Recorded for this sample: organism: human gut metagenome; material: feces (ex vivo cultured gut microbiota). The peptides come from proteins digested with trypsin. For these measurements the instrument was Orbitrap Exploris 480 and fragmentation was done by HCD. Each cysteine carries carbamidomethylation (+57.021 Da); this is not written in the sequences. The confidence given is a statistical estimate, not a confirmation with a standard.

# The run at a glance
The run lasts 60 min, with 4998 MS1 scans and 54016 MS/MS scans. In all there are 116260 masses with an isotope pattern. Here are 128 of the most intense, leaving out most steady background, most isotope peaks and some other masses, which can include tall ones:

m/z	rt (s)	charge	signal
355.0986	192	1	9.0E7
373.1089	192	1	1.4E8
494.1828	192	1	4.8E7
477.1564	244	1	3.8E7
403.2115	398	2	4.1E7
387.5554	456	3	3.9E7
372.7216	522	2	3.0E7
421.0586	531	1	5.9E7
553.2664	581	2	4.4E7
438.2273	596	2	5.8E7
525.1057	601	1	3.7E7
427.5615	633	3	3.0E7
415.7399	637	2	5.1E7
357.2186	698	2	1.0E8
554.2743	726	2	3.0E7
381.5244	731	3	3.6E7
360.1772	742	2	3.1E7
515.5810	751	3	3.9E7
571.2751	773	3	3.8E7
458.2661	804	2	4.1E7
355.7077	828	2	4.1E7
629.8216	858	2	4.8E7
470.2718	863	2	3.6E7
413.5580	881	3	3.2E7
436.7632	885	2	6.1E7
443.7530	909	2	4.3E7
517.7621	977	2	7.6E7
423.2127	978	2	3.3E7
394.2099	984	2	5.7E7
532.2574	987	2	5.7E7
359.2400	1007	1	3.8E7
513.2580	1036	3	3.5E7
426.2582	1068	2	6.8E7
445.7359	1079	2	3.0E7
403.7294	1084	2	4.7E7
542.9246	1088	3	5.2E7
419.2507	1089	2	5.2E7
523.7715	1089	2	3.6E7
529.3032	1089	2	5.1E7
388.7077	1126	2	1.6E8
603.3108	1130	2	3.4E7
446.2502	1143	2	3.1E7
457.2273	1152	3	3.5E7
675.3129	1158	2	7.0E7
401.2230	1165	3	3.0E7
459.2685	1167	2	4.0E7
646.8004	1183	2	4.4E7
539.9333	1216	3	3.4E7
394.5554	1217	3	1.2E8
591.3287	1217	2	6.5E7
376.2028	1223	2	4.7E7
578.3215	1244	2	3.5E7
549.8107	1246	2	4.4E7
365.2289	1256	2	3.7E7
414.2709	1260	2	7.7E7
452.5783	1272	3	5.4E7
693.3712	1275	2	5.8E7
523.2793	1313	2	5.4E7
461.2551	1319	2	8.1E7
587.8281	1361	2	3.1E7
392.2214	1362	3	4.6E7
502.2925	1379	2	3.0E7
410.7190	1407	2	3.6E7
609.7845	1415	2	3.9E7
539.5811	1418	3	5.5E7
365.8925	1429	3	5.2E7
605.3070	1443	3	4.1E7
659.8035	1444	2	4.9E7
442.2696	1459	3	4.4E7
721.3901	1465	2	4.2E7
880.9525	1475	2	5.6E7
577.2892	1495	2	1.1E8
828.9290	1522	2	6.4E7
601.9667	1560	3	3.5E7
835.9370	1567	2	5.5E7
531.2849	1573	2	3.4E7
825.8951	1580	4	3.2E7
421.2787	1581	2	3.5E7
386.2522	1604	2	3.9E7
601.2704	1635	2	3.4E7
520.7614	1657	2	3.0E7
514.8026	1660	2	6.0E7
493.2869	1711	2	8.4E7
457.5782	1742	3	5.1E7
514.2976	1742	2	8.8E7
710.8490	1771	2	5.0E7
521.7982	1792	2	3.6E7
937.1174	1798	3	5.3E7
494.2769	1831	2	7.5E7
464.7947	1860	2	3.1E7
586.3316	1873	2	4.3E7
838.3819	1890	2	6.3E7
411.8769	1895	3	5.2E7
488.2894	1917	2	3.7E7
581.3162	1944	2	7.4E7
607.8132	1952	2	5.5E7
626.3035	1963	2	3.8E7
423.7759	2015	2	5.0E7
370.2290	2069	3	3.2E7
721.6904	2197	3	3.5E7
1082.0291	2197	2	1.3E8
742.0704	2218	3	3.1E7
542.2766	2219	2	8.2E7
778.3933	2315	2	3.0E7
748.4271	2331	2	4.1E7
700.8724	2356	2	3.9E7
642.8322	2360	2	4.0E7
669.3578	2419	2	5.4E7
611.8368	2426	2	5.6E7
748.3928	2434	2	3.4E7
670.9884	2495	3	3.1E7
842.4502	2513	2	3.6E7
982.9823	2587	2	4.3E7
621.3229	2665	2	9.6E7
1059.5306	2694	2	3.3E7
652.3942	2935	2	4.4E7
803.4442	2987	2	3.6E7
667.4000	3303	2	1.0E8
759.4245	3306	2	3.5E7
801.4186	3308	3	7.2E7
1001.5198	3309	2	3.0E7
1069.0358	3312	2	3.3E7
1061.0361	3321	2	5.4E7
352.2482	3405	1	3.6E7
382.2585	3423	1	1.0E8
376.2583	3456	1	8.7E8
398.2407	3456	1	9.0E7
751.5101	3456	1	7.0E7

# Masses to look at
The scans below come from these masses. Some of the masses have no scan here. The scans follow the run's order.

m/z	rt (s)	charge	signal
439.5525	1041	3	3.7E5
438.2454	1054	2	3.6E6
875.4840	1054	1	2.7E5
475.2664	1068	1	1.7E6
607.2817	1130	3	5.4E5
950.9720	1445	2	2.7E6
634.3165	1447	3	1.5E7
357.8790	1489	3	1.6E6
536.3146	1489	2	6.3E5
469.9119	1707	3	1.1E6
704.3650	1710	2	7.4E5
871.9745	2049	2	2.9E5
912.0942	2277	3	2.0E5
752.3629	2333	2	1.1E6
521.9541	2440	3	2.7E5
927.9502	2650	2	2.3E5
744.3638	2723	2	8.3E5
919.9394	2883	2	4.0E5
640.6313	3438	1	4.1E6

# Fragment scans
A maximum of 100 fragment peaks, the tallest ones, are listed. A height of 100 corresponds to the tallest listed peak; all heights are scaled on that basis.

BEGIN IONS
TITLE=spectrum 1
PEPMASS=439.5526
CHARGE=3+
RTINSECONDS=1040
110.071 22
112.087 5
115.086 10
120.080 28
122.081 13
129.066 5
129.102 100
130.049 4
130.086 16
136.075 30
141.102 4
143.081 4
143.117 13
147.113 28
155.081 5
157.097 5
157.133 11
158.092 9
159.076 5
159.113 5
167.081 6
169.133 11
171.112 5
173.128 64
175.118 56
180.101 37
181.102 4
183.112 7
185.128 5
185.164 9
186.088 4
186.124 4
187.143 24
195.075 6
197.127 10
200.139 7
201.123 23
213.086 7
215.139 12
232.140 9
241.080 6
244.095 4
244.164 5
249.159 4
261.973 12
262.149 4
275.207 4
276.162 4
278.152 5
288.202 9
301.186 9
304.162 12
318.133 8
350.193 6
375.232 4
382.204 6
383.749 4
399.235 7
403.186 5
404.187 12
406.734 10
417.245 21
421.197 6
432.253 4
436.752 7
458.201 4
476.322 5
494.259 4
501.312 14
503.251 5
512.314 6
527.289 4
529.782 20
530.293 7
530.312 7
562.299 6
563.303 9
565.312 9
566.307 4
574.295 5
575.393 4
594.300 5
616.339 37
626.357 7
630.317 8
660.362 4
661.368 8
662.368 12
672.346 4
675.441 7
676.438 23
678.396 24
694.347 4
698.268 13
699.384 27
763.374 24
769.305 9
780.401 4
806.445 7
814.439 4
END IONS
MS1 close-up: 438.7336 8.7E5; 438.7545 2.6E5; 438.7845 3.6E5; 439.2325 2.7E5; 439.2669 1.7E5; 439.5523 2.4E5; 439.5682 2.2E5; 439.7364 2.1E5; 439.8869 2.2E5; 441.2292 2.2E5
Fragment ions:
ion	m/z
y1+	175.118
y3+	417.245
y9++	529.782
b6-H2O+	698.268
y2+	304.162
y1-NH3+	158.092
y5++	301.186
b7-H2O+	769.305
y3-H2O+	399.235
y7++	436.752
b2-H2O+	241.080
y4-H2O+	512.314
immonium R-NH3	112.087
y10++	594.300
y8++	494.259
Ranked matches: {"EEADRDALIER": "confident"}

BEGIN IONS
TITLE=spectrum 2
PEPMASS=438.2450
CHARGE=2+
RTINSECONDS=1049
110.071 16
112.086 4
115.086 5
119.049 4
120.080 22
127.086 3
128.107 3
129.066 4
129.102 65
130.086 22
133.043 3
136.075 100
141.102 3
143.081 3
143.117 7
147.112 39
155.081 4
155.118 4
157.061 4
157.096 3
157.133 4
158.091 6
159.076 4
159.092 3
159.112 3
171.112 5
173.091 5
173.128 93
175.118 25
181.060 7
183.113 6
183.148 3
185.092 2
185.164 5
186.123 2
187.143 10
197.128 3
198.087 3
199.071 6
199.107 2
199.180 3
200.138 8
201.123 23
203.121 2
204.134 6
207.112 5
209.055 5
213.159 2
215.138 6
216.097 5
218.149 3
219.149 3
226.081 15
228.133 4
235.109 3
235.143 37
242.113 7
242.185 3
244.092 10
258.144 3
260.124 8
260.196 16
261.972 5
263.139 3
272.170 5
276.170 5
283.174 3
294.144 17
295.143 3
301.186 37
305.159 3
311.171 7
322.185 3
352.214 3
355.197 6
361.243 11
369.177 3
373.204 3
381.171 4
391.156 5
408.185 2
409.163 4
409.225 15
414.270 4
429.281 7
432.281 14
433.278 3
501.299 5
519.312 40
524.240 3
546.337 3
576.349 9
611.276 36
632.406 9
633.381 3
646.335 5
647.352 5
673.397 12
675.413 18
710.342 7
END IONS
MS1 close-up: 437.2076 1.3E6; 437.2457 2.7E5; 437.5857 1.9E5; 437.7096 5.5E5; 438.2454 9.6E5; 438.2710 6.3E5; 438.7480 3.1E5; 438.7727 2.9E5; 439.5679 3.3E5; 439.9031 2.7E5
Fragment ions:
ion	m/z
y1-H2O+	129.102
y5+	519.312
y1+	147.112
y1-NH3+	130.086
y2+	260.196
b2-H2O+	226.081
y4+	432.281
y3+	361.243
b2+	244.092
y5-H2O+	501.299
a2+	216.097
y4-H2O+	414.270
y2-H2O+	242.185
Ranked matches: {"ENISATLK": "confident"}

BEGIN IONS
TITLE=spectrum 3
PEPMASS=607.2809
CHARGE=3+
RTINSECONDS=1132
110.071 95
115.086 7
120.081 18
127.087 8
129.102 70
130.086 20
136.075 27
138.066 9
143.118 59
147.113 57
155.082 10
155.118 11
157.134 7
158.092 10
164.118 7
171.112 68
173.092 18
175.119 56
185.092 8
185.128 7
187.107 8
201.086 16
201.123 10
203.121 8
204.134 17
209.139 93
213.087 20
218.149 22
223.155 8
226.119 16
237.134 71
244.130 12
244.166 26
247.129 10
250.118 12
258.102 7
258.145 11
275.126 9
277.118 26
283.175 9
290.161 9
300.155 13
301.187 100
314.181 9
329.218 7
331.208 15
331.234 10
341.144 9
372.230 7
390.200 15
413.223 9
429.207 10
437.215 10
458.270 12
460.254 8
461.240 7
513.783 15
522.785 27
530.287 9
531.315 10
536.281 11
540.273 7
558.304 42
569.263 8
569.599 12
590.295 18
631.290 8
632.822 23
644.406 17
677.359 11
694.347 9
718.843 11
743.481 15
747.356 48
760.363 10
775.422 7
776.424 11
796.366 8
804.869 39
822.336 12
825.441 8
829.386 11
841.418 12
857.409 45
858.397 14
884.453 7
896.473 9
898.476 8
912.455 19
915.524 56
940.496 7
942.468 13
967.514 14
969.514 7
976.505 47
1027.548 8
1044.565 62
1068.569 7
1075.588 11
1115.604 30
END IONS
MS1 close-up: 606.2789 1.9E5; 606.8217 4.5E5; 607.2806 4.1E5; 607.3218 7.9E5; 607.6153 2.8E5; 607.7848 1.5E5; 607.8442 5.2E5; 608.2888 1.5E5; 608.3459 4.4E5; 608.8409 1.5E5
Fragment ions:
ion	m/z
y1+	175.119
y16++	747.356
y17++	804.869
immonium Y	136.075
y13++	632.822
y18+++ isotope	569.599
y15++	718.843
y1-NH3+	158.092
y6+	694.347
y4+	460.254
y18+++	569.263
Ranked matches: {"GGPDGGDGGRGGSVYAVADR": "probable"}
Probable second peptide in the scan: VAEGDVIRVEK, charge 2, m/z 607.84; its peaks: y1+ 147.113, b2+ 171.112, b3+ 300.155, y5+ 644.406, y6+ 743.481, y8+ 915.524, y9+ 1044.565, b10+ 1068.569, y10+ 1115.604

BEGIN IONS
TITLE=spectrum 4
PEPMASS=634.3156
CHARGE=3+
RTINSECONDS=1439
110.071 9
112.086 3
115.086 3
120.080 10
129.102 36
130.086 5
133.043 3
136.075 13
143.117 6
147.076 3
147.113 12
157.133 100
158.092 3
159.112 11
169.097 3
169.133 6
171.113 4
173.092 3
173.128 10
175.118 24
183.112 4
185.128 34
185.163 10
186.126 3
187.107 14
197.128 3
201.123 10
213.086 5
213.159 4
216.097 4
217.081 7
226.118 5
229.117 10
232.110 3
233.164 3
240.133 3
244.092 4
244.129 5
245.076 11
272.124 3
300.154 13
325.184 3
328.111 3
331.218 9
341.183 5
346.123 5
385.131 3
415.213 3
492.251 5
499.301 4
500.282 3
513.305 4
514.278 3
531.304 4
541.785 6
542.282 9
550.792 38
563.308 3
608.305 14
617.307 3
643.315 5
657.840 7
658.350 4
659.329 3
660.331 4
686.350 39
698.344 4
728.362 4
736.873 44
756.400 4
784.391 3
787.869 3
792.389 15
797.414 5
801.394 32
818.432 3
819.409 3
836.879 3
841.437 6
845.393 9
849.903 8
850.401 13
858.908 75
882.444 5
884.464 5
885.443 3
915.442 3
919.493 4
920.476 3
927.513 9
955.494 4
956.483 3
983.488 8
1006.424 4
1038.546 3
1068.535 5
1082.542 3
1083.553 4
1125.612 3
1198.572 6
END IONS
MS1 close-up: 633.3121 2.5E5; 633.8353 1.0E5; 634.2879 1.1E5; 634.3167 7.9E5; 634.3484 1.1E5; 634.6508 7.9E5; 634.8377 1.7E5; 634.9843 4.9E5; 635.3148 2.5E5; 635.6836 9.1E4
Fragment ions:
ion	m/z
a2+	157.133
y15++	858.908
y13++	736.873
y12++	686.350
y9++	550.792
b2+	185.128
y14++	801.394
y1+	175.118
y14-H2O++	792.389
y10++	608.305
b3+	300.154
y15-NH3++	850.401
internal DE	245.076
internal LD-CO	201.123
internal LD	229.117
y2+	331.218
y9-NH3++	542.282
y15-H2O++	849.903
y11++	657.840
internal DE-CO	217.081
y9-H2O++	541.785
y10-NH3+	1198.572
y5-NH3+	643.315
internal DET	346.123
y8-NH3+	955.494
internal DQ	244.092
internal DQ-CO	216.097
y9-NH3+	1083.553
y13-NH3++	728.362
y6-NH3+	756.400
internal GVD	272.124
immonium R-NH3	112.086
y16++	915.442
y1-NH3+	158.092
internal DET-H2O	328.111
Ranked matches: {"ALDETGVDQAQIEAERR": "confident"}

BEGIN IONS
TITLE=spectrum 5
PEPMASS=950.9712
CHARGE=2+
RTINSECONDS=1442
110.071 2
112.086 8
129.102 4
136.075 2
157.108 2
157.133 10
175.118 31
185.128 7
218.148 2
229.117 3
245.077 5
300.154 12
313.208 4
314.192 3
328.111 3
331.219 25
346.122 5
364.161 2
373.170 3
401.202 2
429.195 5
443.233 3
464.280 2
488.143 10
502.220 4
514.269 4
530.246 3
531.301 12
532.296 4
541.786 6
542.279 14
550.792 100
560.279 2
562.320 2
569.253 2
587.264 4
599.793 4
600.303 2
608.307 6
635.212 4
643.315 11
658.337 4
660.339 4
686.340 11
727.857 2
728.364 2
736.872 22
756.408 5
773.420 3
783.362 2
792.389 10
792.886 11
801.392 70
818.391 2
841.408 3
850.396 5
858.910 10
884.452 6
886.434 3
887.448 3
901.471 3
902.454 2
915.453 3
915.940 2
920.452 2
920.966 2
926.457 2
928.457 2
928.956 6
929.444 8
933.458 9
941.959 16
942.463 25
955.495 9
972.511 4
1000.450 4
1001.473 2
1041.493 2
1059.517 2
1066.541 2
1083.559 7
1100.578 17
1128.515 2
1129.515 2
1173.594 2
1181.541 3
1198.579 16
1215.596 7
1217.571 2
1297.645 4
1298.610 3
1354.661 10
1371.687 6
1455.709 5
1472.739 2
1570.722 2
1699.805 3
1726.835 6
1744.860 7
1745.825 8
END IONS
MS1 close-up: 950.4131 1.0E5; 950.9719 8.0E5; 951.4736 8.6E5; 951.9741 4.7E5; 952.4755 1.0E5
The same neutral mass as scan 4, at another charge and at about the same time. Recurring here: scan 4's y1+, y2+, y9++, y10++, y13++, y14++, y15++ and y16++.
Fragment ions:
ion	m/z
y9++	550.792
y14++	801.392
y1+	175.118
y2+	331.219
prec-NH3++	942.463
y13++	736.872
y9+	1100.578
y10-NH3+	1198.579
prec-H2O++	941.959
y9-NH3++	542.279
y4+	531.301
b3+	300.154
y14-NH3++	792.886
y5-NH3+	643.315
b7+	686.340
y14-H2O++	792.389
a2+	157.133
y15++	858.910
y12-NH3+	1354.661
y8-NH3+	955.495
immonium R-NH3	112.086
y10+	1215.596
y9-NH3+	1083.559
b2+	185.128
y7-NH3+	884.452
y12+	1371.687
y10++	608.307
b16+	1726.835
y9-H2O++	541.786
y6-NH3+	756.408
internal DE	245.077
y13-NH3+	1455.709
y15-NH3++	850.396
b4+	429.195
internal DET	346.122
y4-NH3+	514.269
b10+	1000.450
b6+	587.264
y8+	972.511
y10-NH3++	599.793
y2-H2O+	313.208
y11-NH3+	1297.645
a7+	658.337
y5+	660.339
b5+	530.246
y16++	915.453
y6+	773.420
internal DET-H2O	328.111
internal TGVD	373.170
y15-NH3+	1699.805
y7+	901.471
y3-NH3+	443.233
internal LD	229.117
y2-NH3+	314.192
y13+	1472.739
a4+	401.202
b6-H2O+	569.253
y13-NH3++	728.364
b8-H2O+	783.362
y1-H2O+	157.108
b15+	1570.722
y13-H2O++	727.857
b11+ isotope	1129.515
b11+	1128.515
Ranked matches: {"ALDETGVDQAQIEAERR": "confident"}

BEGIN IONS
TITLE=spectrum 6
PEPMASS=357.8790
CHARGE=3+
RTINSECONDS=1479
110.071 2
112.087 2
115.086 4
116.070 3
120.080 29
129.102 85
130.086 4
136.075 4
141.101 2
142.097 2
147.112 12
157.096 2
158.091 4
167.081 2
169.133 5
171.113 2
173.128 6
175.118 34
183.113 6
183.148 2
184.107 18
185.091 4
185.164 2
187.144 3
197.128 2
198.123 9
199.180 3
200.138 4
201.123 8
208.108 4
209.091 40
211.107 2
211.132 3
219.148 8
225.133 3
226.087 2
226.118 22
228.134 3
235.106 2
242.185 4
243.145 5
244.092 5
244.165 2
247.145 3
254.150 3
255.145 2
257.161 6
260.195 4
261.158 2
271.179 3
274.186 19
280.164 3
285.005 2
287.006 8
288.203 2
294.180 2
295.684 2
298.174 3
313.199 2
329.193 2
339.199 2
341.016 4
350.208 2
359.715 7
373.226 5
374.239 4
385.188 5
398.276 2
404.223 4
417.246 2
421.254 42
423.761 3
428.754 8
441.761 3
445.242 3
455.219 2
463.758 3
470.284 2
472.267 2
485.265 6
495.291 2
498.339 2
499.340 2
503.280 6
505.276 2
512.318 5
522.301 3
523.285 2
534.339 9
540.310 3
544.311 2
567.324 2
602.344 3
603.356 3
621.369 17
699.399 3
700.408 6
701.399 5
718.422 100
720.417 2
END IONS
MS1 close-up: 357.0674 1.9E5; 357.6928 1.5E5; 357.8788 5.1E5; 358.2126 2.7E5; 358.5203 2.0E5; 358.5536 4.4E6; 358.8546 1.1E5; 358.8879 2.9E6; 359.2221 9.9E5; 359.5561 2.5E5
Fragment ions:
ion	m/z
y1-H2O+	129.102
y1+	147.112
y4+	503.280
y4-H2O+	485.265
b3+	373.226
b2+	242.185
y2+	260.195
y3+	374.239
y1-NH3+	130.086
y6+	699.399
y5+	602.344
y6++	350.208
b4+	470.284
Ranked matches: {"LKMPVENLK": "probable"}

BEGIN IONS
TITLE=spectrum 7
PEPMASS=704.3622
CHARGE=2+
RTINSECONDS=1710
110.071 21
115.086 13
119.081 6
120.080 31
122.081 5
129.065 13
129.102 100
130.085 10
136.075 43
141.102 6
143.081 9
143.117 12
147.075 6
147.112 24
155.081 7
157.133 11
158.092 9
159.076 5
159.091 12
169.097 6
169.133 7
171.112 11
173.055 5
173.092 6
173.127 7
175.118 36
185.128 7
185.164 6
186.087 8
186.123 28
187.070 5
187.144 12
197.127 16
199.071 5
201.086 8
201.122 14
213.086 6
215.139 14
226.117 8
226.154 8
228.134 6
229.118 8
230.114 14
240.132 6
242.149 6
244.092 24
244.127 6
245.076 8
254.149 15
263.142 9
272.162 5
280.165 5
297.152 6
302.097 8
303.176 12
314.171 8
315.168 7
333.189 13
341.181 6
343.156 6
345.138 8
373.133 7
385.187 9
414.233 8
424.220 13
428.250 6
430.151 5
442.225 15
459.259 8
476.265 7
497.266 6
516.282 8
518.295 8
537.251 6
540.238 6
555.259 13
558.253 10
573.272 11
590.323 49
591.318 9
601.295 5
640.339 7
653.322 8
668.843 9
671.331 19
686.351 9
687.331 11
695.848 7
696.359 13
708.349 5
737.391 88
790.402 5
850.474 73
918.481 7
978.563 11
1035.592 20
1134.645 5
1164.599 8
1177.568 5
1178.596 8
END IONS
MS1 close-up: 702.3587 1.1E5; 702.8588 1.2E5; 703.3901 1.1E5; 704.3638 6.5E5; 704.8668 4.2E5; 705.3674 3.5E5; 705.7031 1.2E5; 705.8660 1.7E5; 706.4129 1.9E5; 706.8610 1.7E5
Fragment ions:
ion	m/z
y7+	737.391
y8+	850.474
y6+	590.323
y1+	175.118
immonium F	120.080
b3+	244.092
y10+	1035.592
b7+	671.331
y3+	333.189
b2+	129.065
y9+	978.563
b6+	558.253
y1-NH3+	158.092
y13++	668.843
internal GDE	302.097
b7-H2O+	653.322
y5-NH3+	516.282
y10++	518.295
a4+	345.138
b4+	373.133
y12++	640.339
prec-NH3++	695.848
internal EGK	315.168
internal EGKL	428.250
internal EGK-H2O	297.152
b6-H2O+	540.238
b5+	430.151
Ranked matches: {"AGDEGKLFGSIGTR": "confident"}

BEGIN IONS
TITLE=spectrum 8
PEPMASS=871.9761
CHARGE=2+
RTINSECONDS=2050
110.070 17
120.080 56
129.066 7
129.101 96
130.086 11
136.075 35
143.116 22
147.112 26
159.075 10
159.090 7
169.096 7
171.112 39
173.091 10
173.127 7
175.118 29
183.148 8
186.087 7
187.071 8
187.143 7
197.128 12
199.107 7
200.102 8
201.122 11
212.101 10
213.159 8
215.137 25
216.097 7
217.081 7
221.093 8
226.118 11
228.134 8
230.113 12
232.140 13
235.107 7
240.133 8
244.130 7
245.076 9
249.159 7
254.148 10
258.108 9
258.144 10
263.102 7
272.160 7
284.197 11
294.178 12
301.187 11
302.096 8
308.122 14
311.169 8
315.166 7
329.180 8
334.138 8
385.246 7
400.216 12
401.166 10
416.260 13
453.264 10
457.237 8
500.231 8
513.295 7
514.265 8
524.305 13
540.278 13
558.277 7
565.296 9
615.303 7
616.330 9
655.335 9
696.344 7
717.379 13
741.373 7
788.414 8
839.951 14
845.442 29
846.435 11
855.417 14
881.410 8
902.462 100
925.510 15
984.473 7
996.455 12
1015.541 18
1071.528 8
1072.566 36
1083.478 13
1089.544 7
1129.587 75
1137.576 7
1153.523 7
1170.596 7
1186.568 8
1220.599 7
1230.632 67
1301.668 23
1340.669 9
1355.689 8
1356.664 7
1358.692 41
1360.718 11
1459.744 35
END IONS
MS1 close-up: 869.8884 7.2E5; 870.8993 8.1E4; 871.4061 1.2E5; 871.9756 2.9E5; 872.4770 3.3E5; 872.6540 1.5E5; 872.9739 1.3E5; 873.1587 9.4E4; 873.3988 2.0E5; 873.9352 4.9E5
Fragment ions:
ion	m/z
y10+	902.462
y13+	1129.587
y14+	1230.632
y16+	1358.692
b2+	171.112
y12+	1072.566
y17+	1459.744
y1+	175.118
y9+	845.442
internal IT	215.137
y15+	1301.668
a2+	143.116
y11+	1015.541
y4+	416.260
y2+	232.140
y7+	717.379
internal TGA	230.113
internal IT-H2O	197.128
b3+	284.197
internal TG	159.075
internal AT	173.091
internal TGA-H2O	212.101
internal ITG-H2O	254.148
y6+	616.330
y16-H2O+	1340.669
y13++	565.296
internal TGGI	329.180
internal VI	213.159
y8+	788.414
internal GGI	228.134
internal GGA	186.087
b6+	513.295
b4+	385.246
internal IT-CO	187.143
internal GA	129.066
internal ITG	272.160
internal TGG	216.097
Ranked matches: {"AVITGATGGIGGATAEALGR": "confident"}

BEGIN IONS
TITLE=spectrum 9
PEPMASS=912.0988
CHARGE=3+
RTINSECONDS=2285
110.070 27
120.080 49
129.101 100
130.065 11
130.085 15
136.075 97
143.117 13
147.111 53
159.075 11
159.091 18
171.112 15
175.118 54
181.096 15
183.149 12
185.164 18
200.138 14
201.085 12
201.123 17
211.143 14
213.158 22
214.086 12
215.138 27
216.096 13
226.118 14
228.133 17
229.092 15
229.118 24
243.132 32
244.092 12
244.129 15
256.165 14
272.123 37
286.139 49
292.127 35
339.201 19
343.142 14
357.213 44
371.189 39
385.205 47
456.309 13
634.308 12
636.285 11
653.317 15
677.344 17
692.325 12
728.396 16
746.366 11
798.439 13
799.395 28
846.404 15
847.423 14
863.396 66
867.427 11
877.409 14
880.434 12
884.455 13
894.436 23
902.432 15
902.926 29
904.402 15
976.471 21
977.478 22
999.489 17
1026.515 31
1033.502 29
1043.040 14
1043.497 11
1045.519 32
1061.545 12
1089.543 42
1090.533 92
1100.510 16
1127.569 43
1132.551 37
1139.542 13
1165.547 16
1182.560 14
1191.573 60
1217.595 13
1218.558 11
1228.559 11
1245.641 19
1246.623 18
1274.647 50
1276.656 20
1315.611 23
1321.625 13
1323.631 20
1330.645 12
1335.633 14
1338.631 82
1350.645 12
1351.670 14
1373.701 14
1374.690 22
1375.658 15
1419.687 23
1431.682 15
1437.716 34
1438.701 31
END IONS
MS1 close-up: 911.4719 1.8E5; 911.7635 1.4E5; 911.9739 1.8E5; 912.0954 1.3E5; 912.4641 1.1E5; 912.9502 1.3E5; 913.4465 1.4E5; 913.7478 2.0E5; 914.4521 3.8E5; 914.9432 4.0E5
Fragment ions: no assignments
Ranked matches: unassigned

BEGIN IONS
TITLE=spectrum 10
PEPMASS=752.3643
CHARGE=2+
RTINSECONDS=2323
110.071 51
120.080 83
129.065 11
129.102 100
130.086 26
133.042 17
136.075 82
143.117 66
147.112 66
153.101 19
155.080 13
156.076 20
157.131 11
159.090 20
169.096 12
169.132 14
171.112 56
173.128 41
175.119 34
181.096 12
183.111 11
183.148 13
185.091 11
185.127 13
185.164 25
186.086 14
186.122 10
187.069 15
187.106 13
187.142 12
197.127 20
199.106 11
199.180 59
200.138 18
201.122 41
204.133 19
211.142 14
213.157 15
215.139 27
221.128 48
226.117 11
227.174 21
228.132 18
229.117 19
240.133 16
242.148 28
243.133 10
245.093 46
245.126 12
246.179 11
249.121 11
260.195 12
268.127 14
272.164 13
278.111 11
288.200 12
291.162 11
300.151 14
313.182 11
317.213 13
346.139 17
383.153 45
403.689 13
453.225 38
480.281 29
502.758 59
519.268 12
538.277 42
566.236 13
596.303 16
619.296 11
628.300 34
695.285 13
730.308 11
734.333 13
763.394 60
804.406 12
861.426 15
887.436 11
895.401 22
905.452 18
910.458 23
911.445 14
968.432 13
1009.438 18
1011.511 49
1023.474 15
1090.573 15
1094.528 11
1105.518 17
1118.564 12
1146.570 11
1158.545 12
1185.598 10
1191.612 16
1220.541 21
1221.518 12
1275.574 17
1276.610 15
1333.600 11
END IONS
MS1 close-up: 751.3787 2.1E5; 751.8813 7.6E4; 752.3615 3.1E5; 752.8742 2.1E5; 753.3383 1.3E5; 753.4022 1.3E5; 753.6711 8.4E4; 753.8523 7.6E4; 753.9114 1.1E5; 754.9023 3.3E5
Fragment ions:
ion	m/z
y1-H2O+	129.102
immonium F	120.080
immonium Y	136.075
y1+	147.112
y7+	763.394
y9+	1011.511
a2+	221.128
y11++	628.300
y4+	480.281
y1-NH3+	130.086
y8+	910.458
internal PM[+15.9949]T	346.139
y11-CH4SO++	596.303
y3+	317.213
y10+	1158.545
y2+	260.195
b2+	249.121
y11-H2O++	619.296
Ranked matches: {"TFPM[+15.9949]TFPADYGIK": "confident"}

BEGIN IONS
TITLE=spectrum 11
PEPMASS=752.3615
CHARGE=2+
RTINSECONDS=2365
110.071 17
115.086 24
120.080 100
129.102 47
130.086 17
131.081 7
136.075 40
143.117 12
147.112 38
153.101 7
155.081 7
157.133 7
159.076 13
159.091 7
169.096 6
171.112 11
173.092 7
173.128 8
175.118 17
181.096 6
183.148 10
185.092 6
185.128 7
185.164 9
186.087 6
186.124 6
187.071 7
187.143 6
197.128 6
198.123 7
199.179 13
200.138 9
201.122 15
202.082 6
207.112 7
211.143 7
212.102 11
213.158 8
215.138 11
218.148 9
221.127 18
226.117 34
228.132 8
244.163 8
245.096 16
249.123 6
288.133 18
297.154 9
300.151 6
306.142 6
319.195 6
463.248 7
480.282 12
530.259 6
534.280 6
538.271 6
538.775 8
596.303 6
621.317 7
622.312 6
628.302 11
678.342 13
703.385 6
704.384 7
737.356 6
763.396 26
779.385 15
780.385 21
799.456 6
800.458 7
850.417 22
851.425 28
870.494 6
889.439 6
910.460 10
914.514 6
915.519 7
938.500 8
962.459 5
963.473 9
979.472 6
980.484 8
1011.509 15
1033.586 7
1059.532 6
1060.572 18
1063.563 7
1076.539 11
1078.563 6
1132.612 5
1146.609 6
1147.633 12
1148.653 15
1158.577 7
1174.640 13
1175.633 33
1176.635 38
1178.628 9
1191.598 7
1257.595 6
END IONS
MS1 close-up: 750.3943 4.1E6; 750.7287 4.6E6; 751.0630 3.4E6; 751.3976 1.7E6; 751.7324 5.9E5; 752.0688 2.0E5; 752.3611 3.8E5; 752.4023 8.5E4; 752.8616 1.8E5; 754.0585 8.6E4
Same precursor as scan 10. Recurring here: scan 10's b2+, y1+, y4+, y7+, y8+, y9+ and y11++.
Fragment ions:
ion	m/z
immonium F	120.080
y1-H2O+	129.102
immonium Y	136.075
y1+	147.112
y7+	763.396
a2+	221.127
y1-NH3+	130.086
y9+	1011.509
y4+	480.282
y11++	628.302
y8+	910.460
y11-CH4SO+	1191.598
y4-NH3+	463.248
b5-CH4SO+	530.259
b2+	249.123
y11-CH4SO++	596.303
Ranked matches: {"TFPM[+15.9949]TFPADYGIK": "confident"}

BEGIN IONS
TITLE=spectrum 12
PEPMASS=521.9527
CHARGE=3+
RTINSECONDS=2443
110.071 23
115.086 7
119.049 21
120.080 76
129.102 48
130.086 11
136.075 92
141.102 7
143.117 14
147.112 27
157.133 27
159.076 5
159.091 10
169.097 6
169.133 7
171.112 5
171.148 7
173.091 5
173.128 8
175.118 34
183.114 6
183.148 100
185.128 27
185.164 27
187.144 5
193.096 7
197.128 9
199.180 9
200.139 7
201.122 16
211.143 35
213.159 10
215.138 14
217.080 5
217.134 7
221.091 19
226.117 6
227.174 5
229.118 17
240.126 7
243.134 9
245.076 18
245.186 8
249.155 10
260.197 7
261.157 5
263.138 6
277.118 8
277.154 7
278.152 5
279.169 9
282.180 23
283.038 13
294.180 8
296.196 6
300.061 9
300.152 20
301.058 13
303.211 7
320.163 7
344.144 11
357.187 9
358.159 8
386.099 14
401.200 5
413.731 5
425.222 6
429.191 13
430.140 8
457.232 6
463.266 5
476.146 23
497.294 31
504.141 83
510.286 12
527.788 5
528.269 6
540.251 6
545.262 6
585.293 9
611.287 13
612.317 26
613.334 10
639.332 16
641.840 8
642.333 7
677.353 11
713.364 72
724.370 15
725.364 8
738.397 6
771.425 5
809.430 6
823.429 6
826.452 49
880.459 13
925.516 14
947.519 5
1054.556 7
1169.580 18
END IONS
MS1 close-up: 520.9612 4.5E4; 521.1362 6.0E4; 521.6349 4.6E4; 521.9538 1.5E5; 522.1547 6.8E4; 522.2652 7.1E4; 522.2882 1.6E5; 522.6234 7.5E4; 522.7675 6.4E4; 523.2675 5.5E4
Fragment ions:
ion	m/z
a2+	183.148
y6+	713.364
y7+	826.452
b2+	211.143
y1+	175.118
y4+	497.294
y5+	612.317
b3+	282.180
immonium H	110.071
internal ALD	300.152
y10+	1169.580
b6+	639.332
y8+	925.516
b5+	510.286
y12++	677.353
internal DEV	344.144
y4++	249.155
y10++	585.293
y6++	357.187
internal LDE	358.159
y11++	641.840
y2+	303.211
y9+	1054.556
b7+	738.397
y7-NH3+	809.430
y8++	463.266
y7++	413.731
y9++	527.788
Ranked matches: {"PIALDEVITDGHKR": "confident"}

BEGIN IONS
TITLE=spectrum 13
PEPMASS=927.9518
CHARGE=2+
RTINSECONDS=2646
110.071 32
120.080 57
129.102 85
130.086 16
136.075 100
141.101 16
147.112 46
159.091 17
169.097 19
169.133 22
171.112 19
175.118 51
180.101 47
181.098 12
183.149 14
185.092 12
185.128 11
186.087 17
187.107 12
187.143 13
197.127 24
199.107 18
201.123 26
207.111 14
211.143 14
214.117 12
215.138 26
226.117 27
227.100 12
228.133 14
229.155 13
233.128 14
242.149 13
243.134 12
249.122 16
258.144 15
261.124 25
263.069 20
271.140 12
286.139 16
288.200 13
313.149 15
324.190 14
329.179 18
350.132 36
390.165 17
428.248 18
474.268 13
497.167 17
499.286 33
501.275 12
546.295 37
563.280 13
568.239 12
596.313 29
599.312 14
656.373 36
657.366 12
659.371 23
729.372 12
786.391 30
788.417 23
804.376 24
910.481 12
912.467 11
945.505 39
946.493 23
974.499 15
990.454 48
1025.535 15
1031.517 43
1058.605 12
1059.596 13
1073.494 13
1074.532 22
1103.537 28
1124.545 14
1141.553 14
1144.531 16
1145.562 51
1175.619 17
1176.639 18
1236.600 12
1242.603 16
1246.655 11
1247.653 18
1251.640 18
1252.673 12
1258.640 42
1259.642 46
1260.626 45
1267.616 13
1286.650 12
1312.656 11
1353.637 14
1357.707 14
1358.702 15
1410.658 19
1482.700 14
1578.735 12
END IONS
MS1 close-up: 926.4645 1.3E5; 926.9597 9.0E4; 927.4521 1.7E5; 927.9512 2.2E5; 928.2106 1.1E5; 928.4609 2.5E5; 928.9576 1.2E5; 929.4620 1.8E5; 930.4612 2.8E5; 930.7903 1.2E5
Fragment ions:
ion	m/z
immonium Y	136.075
y1+	175.118
y11+	1145.562
y12+ isotope	1259.642
y10+	1031.517
y12+	1258.640
y6+	546.295
b3+	350.132
y8+	788.417
y7+	659.371
immonium W	159.091
b4+	497.167
internal GSI	258.144
y13+ isotope	1358.702
y9+	974.499
y13+	1357.707
a2+	207.111
internal IGG	228.133
y2+	288.200
Ranked matches: {"AYDM[+15.9949]VLNGWEIGGGSIR isolated at M+1": "confident"}

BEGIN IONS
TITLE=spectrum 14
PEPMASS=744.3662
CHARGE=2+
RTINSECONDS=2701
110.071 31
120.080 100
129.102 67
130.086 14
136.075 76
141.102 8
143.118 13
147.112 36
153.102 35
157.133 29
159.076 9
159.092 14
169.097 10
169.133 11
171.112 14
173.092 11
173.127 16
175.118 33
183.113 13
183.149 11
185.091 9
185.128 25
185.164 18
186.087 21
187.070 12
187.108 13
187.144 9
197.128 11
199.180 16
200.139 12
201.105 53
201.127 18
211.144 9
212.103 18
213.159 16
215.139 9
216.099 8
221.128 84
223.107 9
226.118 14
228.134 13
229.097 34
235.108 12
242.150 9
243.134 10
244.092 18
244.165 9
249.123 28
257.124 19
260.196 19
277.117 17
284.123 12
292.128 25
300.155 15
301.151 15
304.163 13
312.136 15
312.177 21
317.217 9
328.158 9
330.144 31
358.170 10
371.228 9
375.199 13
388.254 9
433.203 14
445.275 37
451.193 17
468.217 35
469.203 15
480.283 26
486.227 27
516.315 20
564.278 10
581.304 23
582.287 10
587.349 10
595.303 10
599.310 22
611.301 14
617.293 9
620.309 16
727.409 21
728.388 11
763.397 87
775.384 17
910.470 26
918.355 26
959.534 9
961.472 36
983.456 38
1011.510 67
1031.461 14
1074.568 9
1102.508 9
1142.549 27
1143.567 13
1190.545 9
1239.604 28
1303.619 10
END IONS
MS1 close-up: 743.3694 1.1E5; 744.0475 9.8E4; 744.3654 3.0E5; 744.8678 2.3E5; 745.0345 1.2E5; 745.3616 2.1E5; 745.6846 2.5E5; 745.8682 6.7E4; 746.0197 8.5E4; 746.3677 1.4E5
Relative to scan 11, this peptide measures about 15.99 Da lighter. Recurring here: that scan's b2+, y1+, y4+, y7+, y8+ and y9+. Moved by the same mass, divided by the ion's charge: that scan's y11++ to 620.309.
Fragment ions:
ion	m/z
immonium F	120.080
y7+	763.397
a2+	221.128
immonium Y	136.075
y1-H2O+	129.102
y9+	1011.510
y1+	147.112
internal PMT	330.144
b2+	249.123
y11+	1239.604
y10+	1142.549
y4+	480.283
y8+	910.470
y2+	260.196
y11++	620.309
internal PMT-H2O	312.136
y11-H2O++	611.301
y1-NH3+	130.086
internal PAD	284.123
y5+	595.303
internal PADYGI	617.293
y3+	317.217
Ranked matches: {"TFPMTFPADYGIK": "confident"}

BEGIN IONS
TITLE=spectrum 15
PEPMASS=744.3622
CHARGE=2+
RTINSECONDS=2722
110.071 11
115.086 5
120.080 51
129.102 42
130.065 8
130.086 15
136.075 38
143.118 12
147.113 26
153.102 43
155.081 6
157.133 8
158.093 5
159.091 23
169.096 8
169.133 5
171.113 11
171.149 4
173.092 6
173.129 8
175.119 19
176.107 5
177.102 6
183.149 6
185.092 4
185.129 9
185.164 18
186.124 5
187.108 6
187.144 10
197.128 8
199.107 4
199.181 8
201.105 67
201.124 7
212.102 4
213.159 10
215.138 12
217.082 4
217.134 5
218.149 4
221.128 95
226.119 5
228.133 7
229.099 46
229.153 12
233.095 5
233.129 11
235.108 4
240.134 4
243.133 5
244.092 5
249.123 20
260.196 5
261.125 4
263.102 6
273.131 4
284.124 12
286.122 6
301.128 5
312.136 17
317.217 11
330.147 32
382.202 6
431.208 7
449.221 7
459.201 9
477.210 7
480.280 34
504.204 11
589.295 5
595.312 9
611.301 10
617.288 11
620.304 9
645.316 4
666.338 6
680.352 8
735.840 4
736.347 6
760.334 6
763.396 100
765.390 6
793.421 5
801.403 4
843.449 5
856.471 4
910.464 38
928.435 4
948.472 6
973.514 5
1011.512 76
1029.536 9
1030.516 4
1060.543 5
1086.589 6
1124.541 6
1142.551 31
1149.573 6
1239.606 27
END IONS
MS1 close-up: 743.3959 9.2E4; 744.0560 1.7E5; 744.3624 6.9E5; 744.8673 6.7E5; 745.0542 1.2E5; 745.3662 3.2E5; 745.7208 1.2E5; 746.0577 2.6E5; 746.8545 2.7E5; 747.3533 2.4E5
Same precursor as scan 14 and at about the same time. Recurring here: that scan's y4+, y5+, y7+, y8+, y9+, y10+, y11+ and y11++.
Fragment ions:
ion	m/z
y7+	763.396
a2+	221.128
y9+	1011.512
internal PM-CO	201.105
immonium F	120.080
internal PM	229.099
y1-H2O+	129.102
immonium Y	136.075
y8+	910.464
y4+	480.280
internal PMT	330.147
y10+	1142.551
y11+	1239.606
y1+	147.113
b2+	249.123
internal PMT-H2O	312.136
y1-NH3+	130.086
internal PAD	284.124
internal GI-CO	143.118
internal GI	171.113
y3+	317.217
internal PADYGI	617.288
internal PADYG	504.204
y11-H2O++	611.301
b4-H2O+	459.201
y11++	620.304
y5+	595.312
internal PA	169.096
y6+	666.338
y7++	382.202
y10-H2O+	1124.541
internal MT	233.095
y2+	260.196
Ranked matches: {"TFPMTFPADYGIK": "confident"}

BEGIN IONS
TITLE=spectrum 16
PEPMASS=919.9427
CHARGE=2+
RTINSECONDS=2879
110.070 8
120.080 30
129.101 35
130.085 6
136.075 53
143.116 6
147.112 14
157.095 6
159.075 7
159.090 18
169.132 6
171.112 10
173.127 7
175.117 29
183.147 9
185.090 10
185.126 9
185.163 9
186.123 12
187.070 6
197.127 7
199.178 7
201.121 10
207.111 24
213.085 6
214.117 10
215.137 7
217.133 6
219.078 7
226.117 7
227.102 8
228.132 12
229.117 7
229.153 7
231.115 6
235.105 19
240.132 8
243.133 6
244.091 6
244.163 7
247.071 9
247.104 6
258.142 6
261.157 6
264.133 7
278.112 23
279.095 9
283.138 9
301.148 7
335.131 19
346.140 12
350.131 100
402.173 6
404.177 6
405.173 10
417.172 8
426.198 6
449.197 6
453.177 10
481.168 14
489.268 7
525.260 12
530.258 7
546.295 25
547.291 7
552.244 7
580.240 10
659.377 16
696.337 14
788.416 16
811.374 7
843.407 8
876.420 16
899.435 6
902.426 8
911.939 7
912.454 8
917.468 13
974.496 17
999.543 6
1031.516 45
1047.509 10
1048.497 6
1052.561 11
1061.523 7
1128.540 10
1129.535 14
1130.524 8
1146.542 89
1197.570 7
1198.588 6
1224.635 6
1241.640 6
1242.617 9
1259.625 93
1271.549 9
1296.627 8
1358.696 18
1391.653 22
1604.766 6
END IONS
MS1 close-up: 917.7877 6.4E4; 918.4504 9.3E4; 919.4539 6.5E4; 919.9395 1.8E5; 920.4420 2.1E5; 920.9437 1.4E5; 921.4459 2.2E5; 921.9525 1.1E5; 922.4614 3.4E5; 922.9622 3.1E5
Fragment ions:
ion	m/z
b3+	350.131
y12+	1259.625
y11+	1146.542
immonium Y	136.075
y10+	1031.516
y1+	175.117
y6+	546.295
a2+	207.111
b2+	235.105
y13+	1358.696
immonium W	159.090
y9+	974.496
y8+	788.416
y7+	659.377
b4+	481.168
internal IGG	228.132
internal DMV	346.140
b5+	580.240
internal SI	201.121
a4+	453.177
y11-H2O+	1128.540
internal IG	171.112
internal DM	247.071
internal YD	279.095
internal GSI-H2O	240.132
a5+	552.244
internal DM-CO	219.078
internal EI-CO	215.137
y5+	489.268
internal SI-CO	173.127
internal LN[+0.9840]	229.117
internal MV	231.115
y15+	1604.766
internal EI	243.133
internal IG-CO	143.116
internal GSI	258.142
Ranked matches: {"AYDMVLN[+0.9840]GWEIGGGSIR": "confident"}

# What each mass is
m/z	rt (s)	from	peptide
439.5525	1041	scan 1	EEADRDALIER
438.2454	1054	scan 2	ENISATLK
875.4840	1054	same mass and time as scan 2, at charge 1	ENISATLK
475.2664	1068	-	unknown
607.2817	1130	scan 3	GGPDGGDGGRGGSVYAVADR
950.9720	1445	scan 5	ALDETGVDQAQIEAERR
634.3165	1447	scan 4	ALDETGVDQAQIEAERR
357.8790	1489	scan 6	LKMPVENLK
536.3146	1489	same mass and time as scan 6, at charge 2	LKMPVENLK
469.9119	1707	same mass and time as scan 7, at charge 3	AGDEGKLFGSIGTR
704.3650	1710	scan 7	AGDEGKLFGSIGTR
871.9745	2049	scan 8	AVITGATGGIGGATAEALGR
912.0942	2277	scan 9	unknown
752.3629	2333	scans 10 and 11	TFPM[+15.9949]TFPADYGIK
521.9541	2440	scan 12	PIALDEVITDGHKR
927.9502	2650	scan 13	AYDM[+15.9949]VLNGWEIGGGSIR isolated at M+1
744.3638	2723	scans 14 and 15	TFPMTFPADYGIK
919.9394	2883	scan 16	AYDMVLN[+0.9840]GWEIGGGSIR
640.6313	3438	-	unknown